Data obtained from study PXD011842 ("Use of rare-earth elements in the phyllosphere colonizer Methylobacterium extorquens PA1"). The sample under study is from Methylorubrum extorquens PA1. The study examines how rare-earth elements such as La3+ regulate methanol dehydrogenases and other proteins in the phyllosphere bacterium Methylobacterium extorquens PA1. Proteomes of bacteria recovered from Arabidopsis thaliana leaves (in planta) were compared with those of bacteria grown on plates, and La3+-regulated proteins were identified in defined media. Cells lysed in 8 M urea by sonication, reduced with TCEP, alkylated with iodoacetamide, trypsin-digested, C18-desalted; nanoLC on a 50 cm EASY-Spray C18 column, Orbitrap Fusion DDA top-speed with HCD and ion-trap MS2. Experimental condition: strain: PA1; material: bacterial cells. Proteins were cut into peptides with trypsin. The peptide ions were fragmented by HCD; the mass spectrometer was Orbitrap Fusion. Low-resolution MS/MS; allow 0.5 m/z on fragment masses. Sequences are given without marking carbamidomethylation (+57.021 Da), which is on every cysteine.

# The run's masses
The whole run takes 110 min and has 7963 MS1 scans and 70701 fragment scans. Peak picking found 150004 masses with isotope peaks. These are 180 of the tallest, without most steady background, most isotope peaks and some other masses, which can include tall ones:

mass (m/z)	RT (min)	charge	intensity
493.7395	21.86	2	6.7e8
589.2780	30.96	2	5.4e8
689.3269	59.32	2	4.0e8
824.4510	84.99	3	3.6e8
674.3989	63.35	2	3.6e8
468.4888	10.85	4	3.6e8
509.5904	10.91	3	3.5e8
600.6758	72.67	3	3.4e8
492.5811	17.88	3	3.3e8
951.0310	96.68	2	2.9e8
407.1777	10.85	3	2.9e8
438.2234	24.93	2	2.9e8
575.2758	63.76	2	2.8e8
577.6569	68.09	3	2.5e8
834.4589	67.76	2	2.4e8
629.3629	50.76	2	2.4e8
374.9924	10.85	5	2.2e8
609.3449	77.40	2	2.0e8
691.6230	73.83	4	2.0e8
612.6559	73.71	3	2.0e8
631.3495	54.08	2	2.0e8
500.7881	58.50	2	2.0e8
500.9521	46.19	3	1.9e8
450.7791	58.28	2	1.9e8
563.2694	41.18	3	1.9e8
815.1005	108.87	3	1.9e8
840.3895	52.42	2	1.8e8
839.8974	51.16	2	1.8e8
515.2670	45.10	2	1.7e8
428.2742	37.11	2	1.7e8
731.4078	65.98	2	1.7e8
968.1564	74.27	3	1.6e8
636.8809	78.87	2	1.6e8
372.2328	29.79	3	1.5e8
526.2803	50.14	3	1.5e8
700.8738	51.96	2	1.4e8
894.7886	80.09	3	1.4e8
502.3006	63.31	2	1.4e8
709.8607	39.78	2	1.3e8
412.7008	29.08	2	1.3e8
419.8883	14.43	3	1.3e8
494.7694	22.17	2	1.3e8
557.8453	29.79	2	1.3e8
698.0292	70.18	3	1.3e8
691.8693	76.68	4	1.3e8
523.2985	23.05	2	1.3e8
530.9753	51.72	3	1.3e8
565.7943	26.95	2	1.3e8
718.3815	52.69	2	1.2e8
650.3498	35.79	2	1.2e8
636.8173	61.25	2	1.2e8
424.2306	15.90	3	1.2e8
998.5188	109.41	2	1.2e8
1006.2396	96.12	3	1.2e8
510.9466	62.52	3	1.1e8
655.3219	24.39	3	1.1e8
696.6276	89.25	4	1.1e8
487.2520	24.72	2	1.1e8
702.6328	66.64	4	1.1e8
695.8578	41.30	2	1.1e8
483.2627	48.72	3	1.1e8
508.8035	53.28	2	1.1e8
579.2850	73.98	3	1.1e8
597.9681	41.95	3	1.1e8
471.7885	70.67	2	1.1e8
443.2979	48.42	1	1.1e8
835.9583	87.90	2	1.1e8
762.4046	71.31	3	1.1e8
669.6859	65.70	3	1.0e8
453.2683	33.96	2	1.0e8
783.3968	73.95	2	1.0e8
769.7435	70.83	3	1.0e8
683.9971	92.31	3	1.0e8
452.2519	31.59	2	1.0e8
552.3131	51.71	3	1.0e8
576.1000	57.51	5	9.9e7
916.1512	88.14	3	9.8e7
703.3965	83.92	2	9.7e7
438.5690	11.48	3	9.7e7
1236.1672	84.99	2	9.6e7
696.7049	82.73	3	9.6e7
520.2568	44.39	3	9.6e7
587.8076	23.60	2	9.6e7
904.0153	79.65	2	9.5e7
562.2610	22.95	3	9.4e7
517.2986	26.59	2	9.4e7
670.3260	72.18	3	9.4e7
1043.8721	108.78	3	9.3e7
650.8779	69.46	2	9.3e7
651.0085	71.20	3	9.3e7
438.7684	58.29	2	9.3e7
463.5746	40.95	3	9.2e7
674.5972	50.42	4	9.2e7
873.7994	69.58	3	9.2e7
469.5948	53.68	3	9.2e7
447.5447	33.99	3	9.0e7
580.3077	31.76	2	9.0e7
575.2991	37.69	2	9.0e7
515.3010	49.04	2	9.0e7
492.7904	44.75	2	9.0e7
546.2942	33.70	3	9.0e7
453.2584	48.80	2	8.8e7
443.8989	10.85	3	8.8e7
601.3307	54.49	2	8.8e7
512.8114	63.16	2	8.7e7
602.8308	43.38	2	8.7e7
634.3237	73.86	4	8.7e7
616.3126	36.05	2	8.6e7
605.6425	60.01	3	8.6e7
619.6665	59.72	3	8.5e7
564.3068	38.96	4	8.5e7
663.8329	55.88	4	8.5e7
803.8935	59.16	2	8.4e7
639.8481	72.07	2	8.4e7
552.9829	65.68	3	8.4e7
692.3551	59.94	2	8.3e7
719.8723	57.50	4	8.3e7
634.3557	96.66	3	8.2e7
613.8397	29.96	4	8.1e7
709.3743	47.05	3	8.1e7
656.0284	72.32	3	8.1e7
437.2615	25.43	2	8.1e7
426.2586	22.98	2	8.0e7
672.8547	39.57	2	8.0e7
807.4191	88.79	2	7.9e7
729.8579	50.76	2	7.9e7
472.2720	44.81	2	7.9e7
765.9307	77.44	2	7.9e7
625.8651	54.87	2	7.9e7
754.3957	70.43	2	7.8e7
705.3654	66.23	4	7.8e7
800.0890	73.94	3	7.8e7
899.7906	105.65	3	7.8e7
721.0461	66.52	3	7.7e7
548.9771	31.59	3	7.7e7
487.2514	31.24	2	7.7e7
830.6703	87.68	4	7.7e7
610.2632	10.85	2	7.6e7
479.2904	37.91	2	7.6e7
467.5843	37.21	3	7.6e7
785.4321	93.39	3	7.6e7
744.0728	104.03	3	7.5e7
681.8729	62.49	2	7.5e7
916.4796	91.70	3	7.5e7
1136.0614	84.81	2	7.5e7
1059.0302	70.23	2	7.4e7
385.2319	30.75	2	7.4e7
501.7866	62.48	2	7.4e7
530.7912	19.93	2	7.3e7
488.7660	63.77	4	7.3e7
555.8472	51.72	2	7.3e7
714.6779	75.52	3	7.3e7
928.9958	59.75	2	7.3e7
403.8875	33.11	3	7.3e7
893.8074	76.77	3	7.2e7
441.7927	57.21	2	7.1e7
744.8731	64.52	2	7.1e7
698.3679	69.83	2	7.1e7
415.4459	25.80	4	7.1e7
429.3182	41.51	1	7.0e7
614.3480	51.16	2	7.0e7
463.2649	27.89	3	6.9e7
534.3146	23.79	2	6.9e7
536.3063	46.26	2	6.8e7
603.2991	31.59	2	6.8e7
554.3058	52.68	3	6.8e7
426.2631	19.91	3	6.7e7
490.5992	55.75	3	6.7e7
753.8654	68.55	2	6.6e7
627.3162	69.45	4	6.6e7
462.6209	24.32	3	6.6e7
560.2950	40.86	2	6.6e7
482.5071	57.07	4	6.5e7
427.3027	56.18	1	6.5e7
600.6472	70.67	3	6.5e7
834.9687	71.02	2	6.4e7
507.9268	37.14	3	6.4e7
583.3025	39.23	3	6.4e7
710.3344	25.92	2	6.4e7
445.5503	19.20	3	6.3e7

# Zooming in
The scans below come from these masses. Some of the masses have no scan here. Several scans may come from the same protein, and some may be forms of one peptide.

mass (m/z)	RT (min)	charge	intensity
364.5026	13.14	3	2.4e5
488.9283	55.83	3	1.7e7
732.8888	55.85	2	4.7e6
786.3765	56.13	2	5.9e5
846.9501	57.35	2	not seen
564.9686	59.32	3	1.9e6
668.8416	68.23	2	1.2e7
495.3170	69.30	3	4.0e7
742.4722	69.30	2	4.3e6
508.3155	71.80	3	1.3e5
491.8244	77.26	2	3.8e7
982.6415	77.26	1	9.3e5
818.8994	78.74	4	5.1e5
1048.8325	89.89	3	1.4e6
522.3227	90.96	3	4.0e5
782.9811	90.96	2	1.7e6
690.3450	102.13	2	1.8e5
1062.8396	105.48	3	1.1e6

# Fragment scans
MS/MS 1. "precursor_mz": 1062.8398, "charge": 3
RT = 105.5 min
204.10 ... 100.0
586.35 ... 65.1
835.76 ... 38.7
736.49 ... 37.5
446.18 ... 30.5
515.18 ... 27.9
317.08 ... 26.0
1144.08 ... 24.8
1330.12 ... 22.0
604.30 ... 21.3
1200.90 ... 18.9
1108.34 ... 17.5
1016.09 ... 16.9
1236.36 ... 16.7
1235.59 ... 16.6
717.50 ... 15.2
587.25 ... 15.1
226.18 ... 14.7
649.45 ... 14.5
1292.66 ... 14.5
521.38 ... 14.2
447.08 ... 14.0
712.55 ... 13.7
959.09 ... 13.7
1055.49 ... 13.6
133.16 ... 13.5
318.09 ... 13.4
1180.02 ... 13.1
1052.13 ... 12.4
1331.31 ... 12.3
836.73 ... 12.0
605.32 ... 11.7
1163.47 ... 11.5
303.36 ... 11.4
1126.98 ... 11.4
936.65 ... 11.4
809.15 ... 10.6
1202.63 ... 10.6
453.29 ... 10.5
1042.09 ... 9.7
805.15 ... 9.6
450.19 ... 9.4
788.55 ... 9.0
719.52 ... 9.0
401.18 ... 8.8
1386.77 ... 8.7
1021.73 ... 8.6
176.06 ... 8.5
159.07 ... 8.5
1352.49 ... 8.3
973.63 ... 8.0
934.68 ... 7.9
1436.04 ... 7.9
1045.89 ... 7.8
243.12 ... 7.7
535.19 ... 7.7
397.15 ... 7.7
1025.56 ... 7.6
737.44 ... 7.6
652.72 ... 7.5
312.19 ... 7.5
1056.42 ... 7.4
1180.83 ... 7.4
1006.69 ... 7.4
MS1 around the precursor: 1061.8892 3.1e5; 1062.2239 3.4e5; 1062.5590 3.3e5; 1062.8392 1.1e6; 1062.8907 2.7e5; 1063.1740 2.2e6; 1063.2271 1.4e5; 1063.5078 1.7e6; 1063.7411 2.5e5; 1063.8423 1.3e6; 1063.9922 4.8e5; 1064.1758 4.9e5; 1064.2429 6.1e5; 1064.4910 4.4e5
Peak identities: {"y3": 303.36, "y4": 450.19, "y5": 521.38, "y6": 649.45, "y7": 736.49, "y8": 835.76, "y9": 934.68, "y23(2+)": 1235.59, "y27(2+)": 1436.04, "b2": 317.08, "b3": 446.18, "b5": 604.30, "b6": 717.50, "b7": 788.55, "b9": 973.63, "b20(2+)": 1126.98, "y7-17": 719.52, "b4-18": 515.18, "b5-18": 586.35, "a1": 176.06, "b1 or y2": 204.10, "b5-18 13C": 587.25, "y8 13C": 836.73}
Call: [Carbamyl]-CLESAIANAENNHDLDVDDLVVSQAFVGK 0.85

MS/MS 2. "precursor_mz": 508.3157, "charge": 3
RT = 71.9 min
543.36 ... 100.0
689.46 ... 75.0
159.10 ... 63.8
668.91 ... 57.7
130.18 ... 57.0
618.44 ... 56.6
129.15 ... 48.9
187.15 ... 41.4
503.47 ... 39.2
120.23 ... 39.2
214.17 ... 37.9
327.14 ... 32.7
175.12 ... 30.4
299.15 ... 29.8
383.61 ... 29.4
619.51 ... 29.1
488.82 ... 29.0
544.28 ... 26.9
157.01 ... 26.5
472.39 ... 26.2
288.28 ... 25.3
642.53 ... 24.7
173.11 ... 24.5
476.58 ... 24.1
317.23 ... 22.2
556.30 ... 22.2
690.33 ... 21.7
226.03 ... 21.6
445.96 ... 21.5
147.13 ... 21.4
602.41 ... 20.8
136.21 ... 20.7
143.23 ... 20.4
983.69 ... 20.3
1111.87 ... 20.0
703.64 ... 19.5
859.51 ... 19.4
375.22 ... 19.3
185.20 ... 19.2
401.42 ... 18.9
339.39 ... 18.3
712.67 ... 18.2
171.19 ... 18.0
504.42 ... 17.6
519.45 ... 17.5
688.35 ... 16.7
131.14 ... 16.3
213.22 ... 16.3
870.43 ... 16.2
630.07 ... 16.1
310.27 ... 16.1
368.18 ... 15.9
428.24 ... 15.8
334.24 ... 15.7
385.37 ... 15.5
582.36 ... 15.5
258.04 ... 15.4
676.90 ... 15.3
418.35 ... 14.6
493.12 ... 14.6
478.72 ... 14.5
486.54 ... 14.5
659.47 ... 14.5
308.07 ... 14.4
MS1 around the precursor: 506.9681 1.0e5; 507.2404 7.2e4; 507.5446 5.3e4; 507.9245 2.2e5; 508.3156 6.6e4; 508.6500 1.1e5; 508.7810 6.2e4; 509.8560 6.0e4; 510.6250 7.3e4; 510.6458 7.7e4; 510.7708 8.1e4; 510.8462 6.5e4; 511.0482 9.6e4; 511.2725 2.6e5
Peak identities: {"y1": 175.12, "y2": 288.28, "y3": 401.42, "y4": 472.39, "y5": 543.36, "y6": 642.53, "y9": 983.69, "y10": 1111.87, "y10(2+)": 556.30, "y12(2+)": 668.91, "y13(2+)": 712.67, "b2": 187.15, "b6(2+)": 327.14, "b12(2+)": 618.44, "y13-18(2+)": 703.64, "a2": 159.10, "y5 13C": 544.28}
Call: VSPQKLN[Deamidated]LVAALIR 0.95

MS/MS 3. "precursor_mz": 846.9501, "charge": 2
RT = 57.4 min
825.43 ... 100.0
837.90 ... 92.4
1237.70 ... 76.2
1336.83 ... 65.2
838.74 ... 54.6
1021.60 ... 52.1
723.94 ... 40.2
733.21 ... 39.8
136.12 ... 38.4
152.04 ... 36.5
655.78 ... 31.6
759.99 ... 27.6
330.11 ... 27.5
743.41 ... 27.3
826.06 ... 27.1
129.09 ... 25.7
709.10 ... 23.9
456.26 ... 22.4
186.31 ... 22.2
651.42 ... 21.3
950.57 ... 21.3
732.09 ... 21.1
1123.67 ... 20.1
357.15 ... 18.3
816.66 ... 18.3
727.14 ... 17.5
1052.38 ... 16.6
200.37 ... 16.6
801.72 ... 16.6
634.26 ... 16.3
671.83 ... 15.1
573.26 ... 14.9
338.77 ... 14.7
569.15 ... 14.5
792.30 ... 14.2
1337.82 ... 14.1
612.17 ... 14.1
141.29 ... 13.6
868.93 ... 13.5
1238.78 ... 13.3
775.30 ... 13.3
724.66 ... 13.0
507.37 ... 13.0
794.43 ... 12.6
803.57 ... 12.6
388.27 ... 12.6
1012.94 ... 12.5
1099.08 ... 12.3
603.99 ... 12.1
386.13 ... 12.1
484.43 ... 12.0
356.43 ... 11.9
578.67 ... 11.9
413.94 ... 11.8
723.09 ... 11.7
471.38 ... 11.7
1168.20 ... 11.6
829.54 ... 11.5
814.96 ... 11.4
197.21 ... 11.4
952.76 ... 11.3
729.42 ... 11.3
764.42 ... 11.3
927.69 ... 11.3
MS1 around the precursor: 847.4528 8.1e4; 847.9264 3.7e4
Peak identities: {"y5": 651.42, "y8": 950.57, "y9": 1021.60, "y11": 1237.70, "y12": 1336.83, "y13(2+)": 733.21, "b3": 357.15, "b4": 456.26, "b7": 743.41, "b9": 927.69, "precursor-18(2+)": 837.90, "y11 13C": 1238.78, "y12 13C": 1337.82}
Call: [Carbamyl]-GKKVDTALADLEFSR 0.40 / GKK[Carbamyl]VDTALADLEFSR 0.30 / GK[Carbamyl]KVDTALADLEFSR 0.10
Too few site-determining ions to place the modification firmly.

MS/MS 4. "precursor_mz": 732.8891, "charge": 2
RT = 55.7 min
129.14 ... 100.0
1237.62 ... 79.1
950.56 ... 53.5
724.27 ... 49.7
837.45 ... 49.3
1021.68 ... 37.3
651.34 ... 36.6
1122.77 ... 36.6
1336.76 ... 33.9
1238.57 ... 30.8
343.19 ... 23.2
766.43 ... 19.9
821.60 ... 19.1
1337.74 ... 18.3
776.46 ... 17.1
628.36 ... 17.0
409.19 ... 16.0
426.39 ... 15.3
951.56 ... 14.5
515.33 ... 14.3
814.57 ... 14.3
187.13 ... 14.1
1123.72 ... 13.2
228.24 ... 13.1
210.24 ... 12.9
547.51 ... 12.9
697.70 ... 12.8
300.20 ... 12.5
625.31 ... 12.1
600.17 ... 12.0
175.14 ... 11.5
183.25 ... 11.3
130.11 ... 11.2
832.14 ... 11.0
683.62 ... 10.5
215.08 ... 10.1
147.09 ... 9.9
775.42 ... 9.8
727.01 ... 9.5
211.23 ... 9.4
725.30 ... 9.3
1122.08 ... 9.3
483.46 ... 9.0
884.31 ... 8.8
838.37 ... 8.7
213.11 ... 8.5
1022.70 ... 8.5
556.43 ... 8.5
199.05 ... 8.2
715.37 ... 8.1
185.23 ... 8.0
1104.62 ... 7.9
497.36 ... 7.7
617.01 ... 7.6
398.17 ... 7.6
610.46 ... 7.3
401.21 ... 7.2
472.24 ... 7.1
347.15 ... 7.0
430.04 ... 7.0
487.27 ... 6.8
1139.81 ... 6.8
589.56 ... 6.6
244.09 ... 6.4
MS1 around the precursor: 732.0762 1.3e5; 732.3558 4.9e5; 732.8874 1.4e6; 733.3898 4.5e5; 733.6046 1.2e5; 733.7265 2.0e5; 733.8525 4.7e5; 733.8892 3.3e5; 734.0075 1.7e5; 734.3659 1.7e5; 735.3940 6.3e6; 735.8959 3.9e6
Peak identities: {"y1": 175.14, "y3": 409.19, "y5": 651.34, "y6": 766.43, "y7": 837.45, "y8": 950.56, "y9": 1021.68, "y10": 1122.77, "y11": 1237.62, "y12": 1336.76, "b2": 228.24, "b3": 343.19, "b5": 515.33, "b6": 628.36, "b8": 814.57, "y2-18": 244.09, "y10-18": 1104.62, "b2-18": 210.24, "b4-18": 426.39, "b5-18": 497.36, "a5": 487.27, "precursor-18(2+)": 724.27, "y7 13C": 838.37, "y8 13C": 951.56, "y9 13C": 1022.70, "y10 13C": 1123.72, "y11 13C": 1238.57, "y12 13C": 1337.74}
Call: KVDTALADLEFSR 0.99

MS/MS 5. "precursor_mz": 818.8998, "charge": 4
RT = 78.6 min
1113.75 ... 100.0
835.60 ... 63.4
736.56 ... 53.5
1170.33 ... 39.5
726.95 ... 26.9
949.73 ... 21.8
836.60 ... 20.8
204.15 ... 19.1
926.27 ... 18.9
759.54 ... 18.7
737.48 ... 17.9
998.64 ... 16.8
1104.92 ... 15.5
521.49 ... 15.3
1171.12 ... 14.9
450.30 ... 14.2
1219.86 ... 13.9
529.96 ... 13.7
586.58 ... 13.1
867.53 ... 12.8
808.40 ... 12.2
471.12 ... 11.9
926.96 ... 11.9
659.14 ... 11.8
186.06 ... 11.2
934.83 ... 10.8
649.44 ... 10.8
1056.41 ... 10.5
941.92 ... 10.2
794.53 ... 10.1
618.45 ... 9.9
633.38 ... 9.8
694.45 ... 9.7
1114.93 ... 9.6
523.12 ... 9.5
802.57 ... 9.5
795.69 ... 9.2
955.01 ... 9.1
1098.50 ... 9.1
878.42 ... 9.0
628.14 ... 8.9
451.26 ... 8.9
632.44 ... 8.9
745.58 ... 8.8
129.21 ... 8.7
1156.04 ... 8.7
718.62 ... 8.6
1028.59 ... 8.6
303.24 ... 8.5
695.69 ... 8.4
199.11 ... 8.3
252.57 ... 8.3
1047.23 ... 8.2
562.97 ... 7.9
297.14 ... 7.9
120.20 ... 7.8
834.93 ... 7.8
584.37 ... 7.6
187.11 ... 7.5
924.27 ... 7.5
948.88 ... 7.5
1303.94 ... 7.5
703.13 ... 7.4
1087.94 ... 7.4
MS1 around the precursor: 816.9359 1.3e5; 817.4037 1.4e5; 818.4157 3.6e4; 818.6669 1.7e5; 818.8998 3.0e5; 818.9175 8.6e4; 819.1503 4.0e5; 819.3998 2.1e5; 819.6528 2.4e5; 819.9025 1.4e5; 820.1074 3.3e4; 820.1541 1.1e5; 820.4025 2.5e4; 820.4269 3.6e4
Peak identities: {"y2": 204.15, "y3": 303.24, "y4": 450.30, "y5": 521.49, "y6": 649.44, "y7": 736.56, "y8": 835.60, "y9": 934.83, "b5": 618.45, "b7": 802.57, "b10(2+)": 529.96, "b15(2+)": 834.93, "b17(2+)": 948.88, "b17(3+)": 633.38, "b18(2+)": 998.64, "b19(2+)": 1056.41, "b20(2+)": 1113.75, "b21(2+)": 1170.33, "b22(2+)": 1219.86, "y1-18": 129.21, "y6-17": 632.44, "b19-18(2+)": 1047.23, "b24-18(2+)": 1303.94, "immonium F": 120.20, "y7 13C": 737.48, "y8 13C": 836.60}
Call: KCLESAIANAEN[Deamidated]NHDLDVDDLVVSQAFVGK 0.35 / KCLESAIANAENN[Deamidated]HDLDVDDLVVSQAFVGK 0.35 / KCLESAIAN[Deamidated]AENNHDLDVDDLVVSQAFVGK 0.20
Too few site-determining ions to place the modification firmly.

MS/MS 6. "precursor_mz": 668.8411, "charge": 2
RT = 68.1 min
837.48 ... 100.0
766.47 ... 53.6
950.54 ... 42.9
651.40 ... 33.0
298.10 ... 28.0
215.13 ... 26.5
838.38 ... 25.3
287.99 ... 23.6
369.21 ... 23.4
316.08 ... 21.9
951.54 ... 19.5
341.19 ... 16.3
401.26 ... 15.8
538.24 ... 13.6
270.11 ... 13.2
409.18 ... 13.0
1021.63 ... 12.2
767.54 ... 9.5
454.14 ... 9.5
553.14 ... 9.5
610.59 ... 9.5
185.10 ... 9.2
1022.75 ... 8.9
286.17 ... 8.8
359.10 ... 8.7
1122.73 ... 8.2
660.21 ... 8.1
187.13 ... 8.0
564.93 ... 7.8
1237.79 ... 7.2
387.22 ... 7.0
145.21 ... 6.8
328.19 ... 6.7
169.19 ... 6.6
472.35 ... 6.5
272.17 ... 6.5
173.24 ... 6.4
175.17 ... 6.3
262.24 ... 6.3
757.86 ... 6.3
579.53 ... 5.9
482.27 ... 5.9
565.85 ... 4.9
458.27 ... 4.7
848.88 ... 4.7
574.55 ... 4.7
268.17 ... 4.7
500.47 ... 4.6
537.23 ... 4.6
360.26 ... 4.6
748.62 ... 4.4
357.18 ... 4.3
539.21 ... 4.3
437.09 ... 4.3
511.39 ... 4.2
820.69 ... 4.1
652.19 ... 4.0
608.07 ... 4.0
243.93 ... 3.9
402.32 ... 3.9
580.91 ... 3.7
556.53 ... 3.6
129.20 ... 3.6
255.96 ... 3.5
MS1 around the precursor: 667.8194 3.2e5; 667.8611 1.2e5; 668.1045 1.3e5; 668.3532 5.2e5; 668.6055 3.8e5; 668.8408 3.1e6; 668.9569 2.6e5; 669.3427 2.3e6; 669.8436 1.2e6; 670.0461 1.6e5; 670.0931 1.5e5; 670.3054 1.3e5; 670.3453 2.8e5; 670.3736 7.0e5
Relative to scan 4, this peptide measures about 128.10 Da lighter. Shared peaks include that scan's y3, y5, y6, y7, y8, y9, y10 and y11. Moved by the same mass: scan 4's b3 to 215.13 (b2 here), b5 to 387.22 (b4 here), b6 to 500.47 (b5 here).
Peak identities: {"y1": 175.17, "y2": 262.24, "y3": 409.18, "y4": 538.24, "y5": 651.40, "y6": 766.47, "y7": 837.48, "y8": 950.54, "y9": 1021.63, "y9(2+)": 511.39, "y10": 1122.73, "y11": 1237.79, "b2": 215.13, "b3": 316.08, "b4": 387.22, "b5": 500.47, "y11-18(2+)": 610.59, "b3-18": 298.10, "b4-18": 369.21, "b5-18": 482.27, "a2": 187.13, "a3": 287.99, "a4": 359.10, "a5": 472.35, "b6-18 or y10-18(2+)": 553.14, "precursor-18(2+)": 660.21, "y4 13C": 539.21, "y6 13C": 767.54, "y7 13C": 838.38, "y8 13C": 951.54, "y9 13C": 1022.75}
Call: VDTALADLEFSR 0.99

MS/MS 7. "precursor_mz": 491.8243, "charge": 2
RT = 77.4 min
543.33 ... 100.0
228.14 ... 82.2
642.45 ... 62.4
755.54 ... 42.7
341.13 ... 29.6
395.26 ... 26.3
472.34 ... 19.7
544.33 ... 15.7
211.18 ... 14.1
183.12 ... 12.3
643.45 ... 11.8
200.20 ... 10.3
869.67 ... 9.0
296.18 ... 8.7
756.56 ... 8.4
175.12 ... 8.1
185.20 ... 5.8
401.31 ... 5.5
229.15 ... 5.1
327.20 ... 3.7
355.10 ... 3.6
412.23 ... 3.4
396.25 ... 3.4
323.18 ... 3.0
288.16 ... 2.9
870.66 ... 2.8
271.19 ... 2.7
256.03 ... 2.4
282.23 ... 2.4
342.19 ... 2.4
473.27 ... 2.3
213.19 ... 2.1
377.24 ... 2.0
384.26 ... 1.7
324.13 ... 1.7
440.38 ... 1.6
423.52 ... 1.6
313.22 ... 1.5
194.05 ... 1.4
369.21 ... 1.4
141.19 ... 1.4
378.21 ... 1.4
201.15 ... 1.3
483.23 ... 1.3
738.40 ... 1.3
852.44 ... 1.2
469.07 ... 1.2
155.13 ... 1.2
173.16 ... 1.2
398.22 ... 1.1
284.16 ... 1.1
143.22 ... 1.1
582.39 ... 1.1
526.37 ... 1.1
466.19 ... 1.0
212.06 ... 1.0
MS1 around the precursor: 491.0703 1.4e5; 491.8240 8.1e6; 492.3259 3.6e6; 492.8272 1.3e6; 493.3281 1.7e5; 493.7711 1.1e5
Compared with scan 2, this peptide measures about 540.29 Da lighter. Recurring here: that scan's y1, y2, y3, y4, y5 and y6.
Peak identities: {"y1": 175.12, "y2": 288.16, "y3": 401.31, "y4": 472.34, "y5": 543.33, "y6": 642.45, "y7": 755.54, "y8": 869.67, "b2": 228.14, "b3": 341.13, "b6": 582.39, "y2-17": 271.19, "b2-17": 211.18, "b3-18": 323.18, "a2": 200.20, "a4": 412.23, "y4 13C": 473.27, "y5 13C": 544.33, "y6 13C": 643.45, "y7 13C": 756.56, "y8 13C": 870.66}
Call: LNLVAALIR 0.99

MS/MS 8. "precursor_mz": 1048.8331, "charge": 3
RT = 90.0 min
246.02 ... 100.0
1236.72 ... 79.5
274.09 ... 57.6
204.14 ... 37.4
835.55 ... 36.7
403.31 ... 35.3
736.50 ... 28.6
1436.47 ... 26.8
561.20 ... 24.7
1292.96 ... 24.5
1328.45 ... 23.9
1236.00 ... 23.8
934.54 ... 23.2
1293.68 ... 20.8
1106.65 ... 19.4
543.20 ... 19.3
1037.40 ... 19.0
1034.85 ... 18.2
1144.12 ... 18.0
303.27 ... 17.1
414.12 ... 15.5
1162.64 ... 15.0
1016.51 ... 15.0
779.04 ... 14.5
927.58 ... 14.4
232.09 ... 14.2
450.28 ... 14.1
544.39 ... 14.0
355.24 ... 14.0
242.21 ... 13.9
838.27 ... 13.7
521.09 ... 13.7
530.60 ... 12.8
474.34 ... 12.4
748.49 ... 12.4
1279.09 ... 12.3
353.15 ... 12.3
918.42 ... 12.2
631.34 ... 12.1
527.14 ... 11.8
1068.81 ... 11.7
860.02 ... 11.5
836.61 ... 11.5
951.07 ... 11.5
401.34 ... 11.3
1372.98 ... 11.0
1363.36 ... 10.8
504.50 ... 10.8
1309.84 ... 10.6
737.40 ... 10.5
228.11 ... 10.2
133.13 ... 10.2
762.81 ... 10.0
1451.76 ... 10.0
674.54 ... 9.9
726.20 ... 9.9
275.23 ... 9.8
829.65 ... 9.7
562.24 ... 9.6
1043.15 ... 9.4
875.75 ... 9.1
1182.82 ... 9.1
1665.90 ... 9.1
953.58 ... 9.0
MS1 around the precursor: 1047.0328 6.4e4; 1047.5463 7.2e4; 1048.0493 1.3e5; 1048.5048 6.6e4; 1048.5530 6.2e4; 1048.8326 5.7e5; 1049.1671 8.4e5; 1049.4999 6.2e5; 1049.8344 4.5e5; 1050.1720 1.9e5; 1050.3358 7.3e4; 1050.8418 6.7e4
Against scan 1, this peptide measures about 42.02 Da lighter. Shared peaks include scan 1's y3, y4, y7, y8, y9, y23(2+) and y27(2+).
Peak identities: {"y2": 204.14, "y3": 303.27, "y4": 450.28, "y7": 736.50, "y8": 835.55, "y9": 934.54, "y11": 1162.64, "y23(2+)": 1236.00, "y24(2+)": 1292.96, "y25(2+)": 1328.45, "y27(2+)": 1436.47, "b2": 274.09, "b3": 403.31, "b5": 561.20, "y6-18": 631.34, "b5-18": 543.20, "a1": 133.13, "a2": 246.02, "b5 13C": 562.24, "y7 13C": 737.40, "y8 13C": 836.61}
Call: CLESAIAN[Deamidated]AENNHDLDVDDLVVSQAFVGK 0.75 / CLESAIANAEN[Deamidated]NHDLDVDDLVVSQAFVGK 0.10 / CLESAIANAENN[Deamidated]HDLDVDDLVVSQAFVGK 0.10
Too few site-determining ions to place the modification firmly.

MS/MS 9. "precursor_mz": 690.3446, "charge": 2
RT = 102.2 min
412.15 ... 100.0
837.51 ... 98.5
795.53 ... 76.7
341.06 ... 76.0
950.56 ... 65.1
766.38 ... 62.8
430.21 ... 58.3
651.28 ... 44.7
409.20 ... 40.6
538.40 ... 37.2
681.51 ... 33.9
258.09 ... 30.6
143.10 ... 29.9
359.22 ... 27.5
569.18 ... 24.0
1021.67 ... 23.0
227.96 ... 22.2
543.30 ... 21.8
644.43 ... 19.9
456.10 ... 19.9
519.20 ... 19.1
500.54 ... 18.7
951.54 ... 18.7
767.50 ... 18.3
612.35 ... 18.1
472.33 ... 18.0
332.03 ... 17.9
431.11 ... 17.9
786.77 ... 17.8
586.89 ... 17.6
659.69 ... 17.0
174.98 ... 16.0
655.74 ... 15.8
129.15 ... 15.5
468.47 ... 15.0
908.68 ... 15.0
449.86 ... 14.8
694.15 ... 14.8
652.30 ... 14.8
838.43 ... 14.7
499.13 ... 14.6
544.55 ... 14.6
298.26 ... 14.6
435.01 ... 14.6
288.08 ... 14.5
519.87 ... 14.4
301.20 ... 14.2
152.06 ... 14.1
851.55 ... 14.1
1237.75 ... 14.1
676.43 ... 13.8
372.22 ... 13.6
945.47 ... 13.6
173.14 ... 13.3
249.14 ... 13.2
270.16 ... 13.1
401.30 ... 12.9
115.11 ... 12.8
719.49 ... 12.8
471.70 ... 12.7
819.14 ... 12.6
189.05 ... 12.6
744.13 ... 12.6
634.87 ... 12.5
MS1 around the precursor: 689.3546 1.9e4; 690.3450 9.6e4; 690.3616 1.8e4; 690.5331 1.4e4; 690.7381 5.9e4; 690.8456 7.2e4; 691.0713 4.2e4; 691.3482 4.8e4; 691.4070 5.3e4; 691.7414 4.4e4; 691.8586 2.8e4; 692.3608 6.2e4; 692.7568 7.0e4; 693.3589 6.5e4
Compared with scan 6, the neutral mass is about 43.01 Da heavier. The peaks in common include that scan's y3, y4, y5, y6, y7, y8, y9 and y11. Moved by the same mass: that scan's b2 to 258.09, b3 to 359.22, b4 to 430.21, b5 to 543.30.
Peak identities: {"y3": 409.20, "y4": 538.40, "y5": 651.28, "y6": 766.38, "y7": 837.51, "y8": 950.56, "y9": 1021.67, "y11": 1237.75, "b1": 143.10, "b2": 258.09, "b3": 359.22, "b4": 430.21, "b5": 543.30, "b3-18": 341.06, "b4-18": 412.15, "a1": 115.11, "precursor-18(2+)": 681.51, "b4 13C": 431.11, "y5 13C": 652.30, "y6 13C": 767.50, "y7 13C": 838.43, "y8 13C": 951.54}
Call: [Carbamyl]-VDTALADLEFSR 0.90

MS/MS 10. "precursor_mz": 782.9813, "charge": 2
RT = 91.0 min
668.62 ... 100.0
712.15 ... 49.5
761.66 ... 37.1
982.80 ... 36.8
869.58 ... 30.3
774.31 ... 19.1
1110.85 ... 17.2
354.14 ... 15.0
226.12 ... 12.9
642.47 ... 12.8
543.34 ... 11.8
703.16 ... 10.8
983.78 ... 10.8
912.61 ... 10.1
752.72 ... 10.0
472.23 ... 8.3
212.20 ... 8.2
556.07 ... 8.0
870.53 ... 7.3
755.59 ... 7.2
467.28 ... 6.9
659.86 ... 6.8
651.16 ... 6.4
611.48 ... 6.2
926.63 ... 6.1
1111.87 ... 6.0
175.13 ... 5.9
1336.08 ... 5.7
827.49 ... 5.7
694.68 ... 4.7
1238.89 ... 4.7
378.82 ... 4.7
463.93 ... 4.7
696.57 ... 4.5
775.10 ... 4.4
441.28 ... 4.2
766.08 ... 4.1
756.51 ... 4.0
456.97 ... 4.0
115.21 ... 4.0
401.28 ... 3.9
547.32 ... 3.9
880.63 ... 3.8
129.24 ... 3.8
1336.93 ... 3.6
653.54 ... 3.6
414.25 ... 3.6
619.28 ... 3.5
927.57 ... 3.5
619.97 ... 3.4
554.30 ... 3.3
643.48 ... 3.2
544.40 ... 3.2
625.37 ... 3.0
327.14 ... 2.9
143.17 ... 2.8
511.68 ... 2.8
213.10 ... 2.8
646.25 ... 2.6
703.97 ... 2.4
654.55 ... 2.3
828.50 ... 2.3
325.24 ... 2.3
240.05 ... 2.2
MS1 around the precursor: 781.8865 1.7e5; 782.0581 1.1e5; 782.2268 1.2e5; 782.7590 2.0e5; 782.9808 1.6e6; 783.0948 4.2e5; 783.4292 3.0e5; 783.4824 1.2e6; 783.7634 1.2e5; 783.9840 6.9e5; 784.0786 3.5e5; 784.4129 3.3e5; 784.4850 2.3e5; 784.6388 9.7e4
Compared with scan 2, this peptide measures about 42.02 Da heavier. Shared peaks include scan 2's y1, y3, y4, y5, y6, y10(2+) and y12(2+).
Peak identities: {"y1": 175.13, "y3": 401.28, "y4": 472.23, "y5": 543.34, "y6": 642.47, "y7": 755.59, "y8": 869.58, "y9": 982.80, "y10": 1110.85, "y10(2+)": 556.07, "y11": 1238.89, "y11(2+)": 619.97, "y12": 1336.08, "y12(2+)": 668.62, "y13(2+)": 712.15, "b1": 143.17, "b3": 327.14, "b6": 696.57, "y6-17": 625.37, "y13-18(2+)": 703.16, "b2-18": 212.20, "a1": 115.21, "precursor-18(2+)": 774.31, "y5 13C": 544.40, "y6 13C": 643.48, "y7 13C": 756.51, "y8 13C": 870.53, "y9 13C": 983.78, "y10 13C": 1111.87, "y12 13C": 1336.93}
Call: [Carbamyl]-VSPQKLNLVAALIR 0.90

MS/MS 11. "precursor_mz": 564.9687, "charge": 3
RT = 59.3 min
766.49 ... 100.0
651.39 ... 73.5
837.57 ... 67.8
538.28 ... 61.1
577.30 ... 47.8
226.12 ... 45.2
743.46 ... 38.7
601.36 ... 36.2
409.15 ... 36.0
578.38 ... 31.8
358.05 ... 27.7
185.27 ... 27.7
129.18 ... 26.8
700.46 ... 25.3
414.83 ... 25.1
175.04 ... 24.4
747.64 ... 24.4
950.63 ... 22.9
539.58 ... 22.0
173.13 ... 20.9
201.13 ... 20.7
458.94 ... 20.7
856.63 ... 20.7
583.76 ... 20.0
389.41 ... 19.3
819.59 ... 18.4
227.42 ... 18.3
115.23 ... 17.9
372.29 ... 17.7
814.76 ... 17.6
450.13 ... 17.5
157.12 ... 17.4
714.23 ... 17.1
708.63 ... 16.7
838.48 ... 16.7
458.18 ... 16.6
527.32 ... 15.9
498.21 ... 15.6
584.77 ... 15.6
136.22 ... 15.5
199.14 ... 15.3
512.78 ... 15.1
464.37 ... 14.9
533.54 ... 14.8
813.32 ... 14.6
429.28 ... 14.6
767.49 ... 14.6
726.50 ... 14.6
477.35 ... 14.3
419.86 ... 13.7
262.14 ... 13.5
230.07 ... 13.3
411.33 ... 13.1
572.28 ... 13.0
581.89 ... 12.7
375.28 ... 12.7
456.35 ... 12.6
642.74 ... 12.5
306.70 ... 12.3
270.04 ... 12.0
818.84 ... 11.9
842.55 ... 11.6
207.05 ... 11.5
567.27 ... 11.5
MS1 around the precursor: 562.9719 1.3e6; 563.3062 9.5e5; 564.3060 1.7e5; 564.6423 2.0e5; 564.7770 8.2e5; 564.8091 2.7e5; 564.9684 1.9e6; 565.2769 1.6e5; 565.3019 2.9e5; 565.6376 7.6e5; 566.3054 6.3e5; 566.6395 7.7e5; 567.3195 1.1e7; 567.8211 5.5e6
Against scan 9, the neutral mass is about 313.21 Da heavier. The peaks in common include that scan's y3, y4, y5, y6, y7 and y8. Moved by the same mass: that scan's b1 to 456.35 (b4 here), b4 to 743.46 (b7 here), b5 to 856.63 (b8 here).
Peak identities: {"y1": 175.04, "y2": 262.14, "y3": 409.15, "y4": 538.28, "y5": 651.39, "y6": 766.49, "y7": 837.57, "y8": 950.63, "b2(2+)": 115.23, "b4": 456.35, "b7": 743.46, "b7(2+)": 372.29, "b8": 856.63, "b9(2+)": 464.37, "y1-18": 157.12, "a2": 201.13, "y6 13C": 767.49, "y7 13C": 838.48}
Call: [Carbamyl]-GKKVDTALADLEFSR 0.65 / GK[Carbamyl]KVDTALADLEFSR 0.10 / GKK[Carbamyl]VDTALADLEFSR 0.10
Too few site-determining ions to place the modification firmly.

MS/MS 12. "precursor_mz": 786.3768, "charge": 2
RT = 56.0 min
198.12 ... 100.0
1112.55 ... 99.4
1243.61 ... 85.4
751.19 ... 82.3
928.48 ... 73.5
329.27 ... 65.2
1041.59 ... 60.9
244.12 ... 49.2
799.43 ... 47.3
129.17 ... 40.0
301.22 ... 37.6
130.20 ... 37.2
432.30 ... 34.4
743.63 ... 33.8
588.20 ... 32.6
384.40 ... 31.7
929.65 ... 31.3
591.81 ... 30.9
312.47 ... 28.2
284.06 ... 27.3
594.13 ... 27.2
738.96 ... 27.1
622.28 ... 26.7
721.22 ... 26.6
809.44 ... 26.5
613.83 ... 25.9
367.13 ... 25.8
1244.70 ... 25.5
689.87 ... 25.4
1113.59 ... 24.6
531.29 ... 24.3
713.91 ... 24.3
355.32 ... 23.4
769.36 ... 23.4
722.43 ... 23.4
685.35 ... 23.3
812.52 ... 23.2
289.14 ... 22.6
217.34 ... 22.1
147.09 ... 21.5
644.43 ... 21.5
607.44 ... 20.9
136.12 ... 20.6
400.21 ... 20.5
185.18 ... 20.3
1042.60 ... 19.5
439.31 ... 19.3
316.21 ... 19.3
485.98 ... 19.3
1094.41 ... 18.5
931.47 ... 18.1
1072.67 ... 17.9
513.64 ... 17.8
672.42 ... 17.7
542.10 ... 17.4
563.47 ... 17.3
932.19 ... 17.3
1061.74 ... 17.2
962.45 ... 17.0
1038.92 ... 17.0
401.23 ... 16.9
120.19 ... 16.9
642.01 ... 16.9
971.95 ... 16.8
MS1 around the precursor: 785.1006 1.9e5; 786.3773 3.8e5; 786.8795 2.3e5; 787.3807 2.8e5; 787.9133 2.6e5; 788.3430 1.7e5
Peak identities: no assignments
Call: none found

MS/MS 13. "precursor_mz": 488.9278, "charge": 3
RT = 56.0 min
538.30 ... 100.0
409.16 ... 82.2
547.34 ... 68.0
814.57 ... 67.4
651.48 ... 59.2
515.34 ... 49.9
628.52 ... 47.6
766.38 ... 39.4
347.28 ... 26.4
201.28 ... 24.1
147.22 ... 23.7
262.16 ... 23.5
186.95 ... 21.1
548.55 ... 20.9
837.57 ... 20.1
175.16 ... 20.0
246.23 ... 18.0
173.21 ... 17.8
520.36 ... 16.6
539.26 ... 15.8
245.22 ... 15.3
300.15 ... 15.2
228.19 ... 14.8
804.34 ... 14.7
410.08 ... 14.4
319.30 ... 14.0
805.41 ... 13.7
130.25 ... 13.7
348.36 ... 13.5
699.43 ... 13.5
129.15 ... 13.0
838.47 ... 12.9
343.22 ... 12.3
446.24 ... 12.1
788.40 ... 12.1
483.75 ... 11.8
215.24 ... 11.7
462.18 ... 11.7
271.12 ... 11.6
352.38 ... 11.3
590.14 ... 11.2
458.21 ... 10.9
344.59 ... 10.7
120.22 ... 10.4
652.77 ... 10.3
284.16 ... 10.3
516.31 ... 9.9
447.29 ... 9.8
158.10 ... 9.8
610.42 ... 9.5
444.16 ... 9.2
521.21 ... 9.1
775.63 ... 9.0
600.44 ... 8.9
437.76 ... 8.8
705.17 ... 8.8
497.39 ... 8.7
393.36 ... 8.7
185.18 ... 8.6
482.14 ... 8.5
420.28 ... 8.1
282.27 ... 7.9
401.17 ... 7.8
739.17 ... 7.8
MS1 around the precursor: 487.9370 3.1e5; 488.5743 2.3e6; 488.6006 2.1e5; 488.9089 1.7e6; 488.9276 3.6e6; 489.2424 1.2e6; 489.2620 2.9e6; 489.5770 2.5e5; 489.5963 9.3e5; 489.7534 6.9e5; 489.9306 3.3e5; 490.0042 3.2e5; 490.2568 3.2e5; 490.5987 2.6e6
The same neutral mass as scan 4, at another charge and at about the same time. The peaks in common include that scan's b3, b5, b6, b8, y1, y3, y5 and y6.
Peak identities: {"y1": 175.16, "y2": 262.16, "y3": 409.16, "y4": 538.30, "y5": 651.48, "y6": 766.38, "b2": 228.19, "b3": 343.22, "b5": 515.34, "b6": 628.52, "b7": 699.43, "b8": 814.57, "y1-17": 158.10, "y2-17": 245.22, "b6-18 or y11-18(2+)": 610.42, "immonium F": 120.22, "y3 13C": 410.08, "b5 13C": 516.31, "y4 13C": 539.26}
Call: KVDTALADLEFSR 0.99

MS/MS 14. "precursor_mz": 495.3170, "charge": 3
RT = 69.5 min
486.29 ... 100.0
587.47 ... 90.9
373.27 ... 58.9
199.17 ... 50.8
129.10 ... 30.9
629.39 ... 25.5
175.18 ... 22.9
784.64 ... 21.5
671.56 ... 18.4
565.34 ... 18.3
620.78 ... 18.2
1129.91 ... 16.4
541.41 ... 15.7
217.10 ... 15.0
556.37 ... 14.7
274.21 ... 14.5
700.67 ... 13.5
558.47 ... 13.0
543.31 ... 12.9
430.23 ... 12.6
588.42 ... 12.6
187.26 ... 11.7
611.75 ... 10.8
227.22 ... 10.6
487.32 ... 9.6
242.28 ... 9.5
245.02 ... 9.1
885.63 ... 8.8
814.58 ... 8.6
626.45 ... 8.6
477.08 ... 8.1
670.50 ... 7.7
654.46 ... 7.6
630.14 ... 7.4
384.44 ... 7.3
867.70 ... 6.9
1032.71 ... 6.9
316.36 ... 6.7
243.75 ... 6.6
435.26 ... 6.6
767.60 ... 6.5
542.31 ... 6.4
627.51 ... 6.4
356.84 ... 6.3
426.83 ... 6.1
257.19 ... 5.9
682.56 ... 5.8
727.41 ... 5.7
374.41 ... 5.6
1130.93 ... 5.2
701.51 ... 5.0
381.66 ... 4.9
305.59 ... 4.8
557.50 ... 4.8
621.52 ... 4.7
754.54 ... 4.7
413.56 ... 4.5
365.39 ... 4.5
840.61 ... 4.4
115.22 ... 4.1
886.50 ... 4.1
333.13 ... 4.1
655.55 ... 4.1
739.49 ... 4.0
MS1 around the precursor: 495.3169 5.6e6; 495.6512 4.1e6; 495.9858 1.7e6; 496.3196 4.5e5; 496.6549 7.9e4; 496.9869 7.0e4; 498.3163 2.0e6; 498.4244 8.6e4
Peak identities: {"y1": 175.18, "y2": 274.21, "y3": 373.27, "y3(2+)": 187.26, "y4": 486.29, "y4(2+)": 243.75, "y5": 587.47, "y6": 700.67, "y7": 814.58, "y8": 885.63, "y9": 1032.71, "y10(2+)": 565.34, "y11(2+)": 629.39, "b2": 227.22, "b6": 670.50, "b7": 784.64, "y2-17": 257.19, "y6-18": 682.56, "a2": 199.17, "b10(2+) or y10-18(2+)": 556.37, "y3 13C": 374.41, "y4 13C": 487.32, "y5 13C": 588.42, "y6 13C": 701.51, "y8 13C": 886.50}
Call: ILKPFANLTIVVR 0.99

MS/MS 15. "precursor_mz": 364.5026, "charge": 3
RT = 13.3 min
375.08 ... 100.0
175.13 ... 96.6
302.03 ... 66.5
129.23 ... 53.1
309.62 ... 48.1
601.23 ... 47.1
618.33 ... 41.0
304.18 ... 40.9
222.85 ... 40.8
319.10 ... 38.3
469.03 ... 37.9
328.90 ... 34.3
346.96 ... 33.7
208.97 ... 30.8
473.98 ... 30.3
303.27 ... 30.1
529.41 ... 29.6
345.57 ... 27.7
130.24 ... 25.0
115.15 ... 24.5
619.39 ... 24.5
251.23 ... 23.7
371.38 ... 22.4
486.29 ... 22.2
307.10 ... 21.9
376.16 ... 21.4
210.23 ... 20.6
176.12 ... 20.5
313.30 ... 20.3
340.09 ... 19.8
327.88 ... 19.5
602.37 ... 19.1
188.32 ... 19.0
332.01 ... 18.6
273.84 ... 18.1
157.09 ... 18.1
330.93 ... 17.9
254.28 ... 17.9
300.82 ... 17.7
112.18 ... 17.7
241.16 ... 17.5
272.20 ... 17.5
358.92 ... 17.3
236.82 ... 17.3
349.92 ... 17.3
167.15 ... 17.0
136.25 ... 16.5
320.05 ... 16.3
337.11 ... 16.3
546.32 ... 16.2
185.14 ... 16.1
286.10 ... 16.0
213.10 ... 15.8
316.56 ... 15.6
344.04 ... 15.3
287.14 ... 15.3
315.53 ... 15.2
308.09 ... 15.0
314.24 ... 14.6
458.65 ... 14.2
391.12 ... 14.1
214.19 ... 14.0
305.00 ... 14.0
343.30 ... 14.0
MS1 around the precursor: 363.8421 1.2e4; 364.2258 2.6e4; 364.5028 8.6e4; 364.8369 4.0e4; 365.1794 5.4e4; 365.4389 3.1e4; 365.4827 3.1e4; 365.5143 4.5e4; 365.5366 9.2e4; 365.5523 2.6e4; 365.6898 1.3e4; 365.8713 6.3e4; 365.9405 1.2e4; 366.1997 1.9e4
Peak identities: no assignments
Call: unknown

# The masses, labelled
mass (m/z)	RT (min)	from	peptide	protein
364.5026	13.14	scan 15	unassigned	-
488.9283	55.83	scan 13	KVDTALADLEFSR	rplV
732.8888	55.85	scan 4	KVDTALADLEFSR	rplV
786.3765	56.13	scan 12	unassigned	-
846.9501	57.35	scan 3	[Carbamyl]-GKKVDTALADLEFSR (only a guess)	rplV, if the peptide is right
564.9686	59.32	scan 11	[Carbamyl]-GKKVDTALADLEFSR (site uncertain)	rplV
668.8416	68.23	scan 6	VDTALADLEFSR	rplV
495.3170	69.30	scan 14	ILKPFANLTIVVR	rplV
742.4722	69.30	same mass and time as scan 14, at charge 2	ILKPFANLTIVVR	rplV
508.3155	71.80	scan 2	VSPQKLN[Deamidated]LVAALIR	rplV
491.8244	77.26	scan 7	LNLVAALIR	rplV
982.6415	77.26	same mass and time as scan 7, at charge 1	LNLVAALIR	rplV
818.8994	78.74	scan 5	KCLESAIANAEN[Deamidated]NHDLDVDDLVVSQAFVGK (site uncertain)	rplV
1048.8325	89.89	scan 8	CLESAIAN[Deamidated]AENNHDLDVDDLVVSQAFVGK (site uncertain)	rplV
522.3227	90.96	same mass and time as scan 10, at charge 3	[Carbamyl]-VSPQKLNLVAALIR	rplV
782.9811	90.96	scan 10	[Carbamyl]-VSPQKLNLVAALIR	rplV
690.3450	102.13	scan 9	[Carbamyl]-VDTALADLEFSR	rplV
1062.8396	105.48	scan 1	[Carbamyl]-CLESAIANAENNHDLDVDDLVVSQAFVGK	rplV

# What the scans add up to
- Scans 1, 2, 4, 5, 6, 7, 8, 9, 10, 11, 13 and 14: 8 peptides of Large ribosomal subunit protein uL22 (rplV, A9W4Q6, Methylorubrum extorquens). These scans cover residues 24-52, 61-90 and 108-120 of its 127 residues. Scan 3 may belong here too.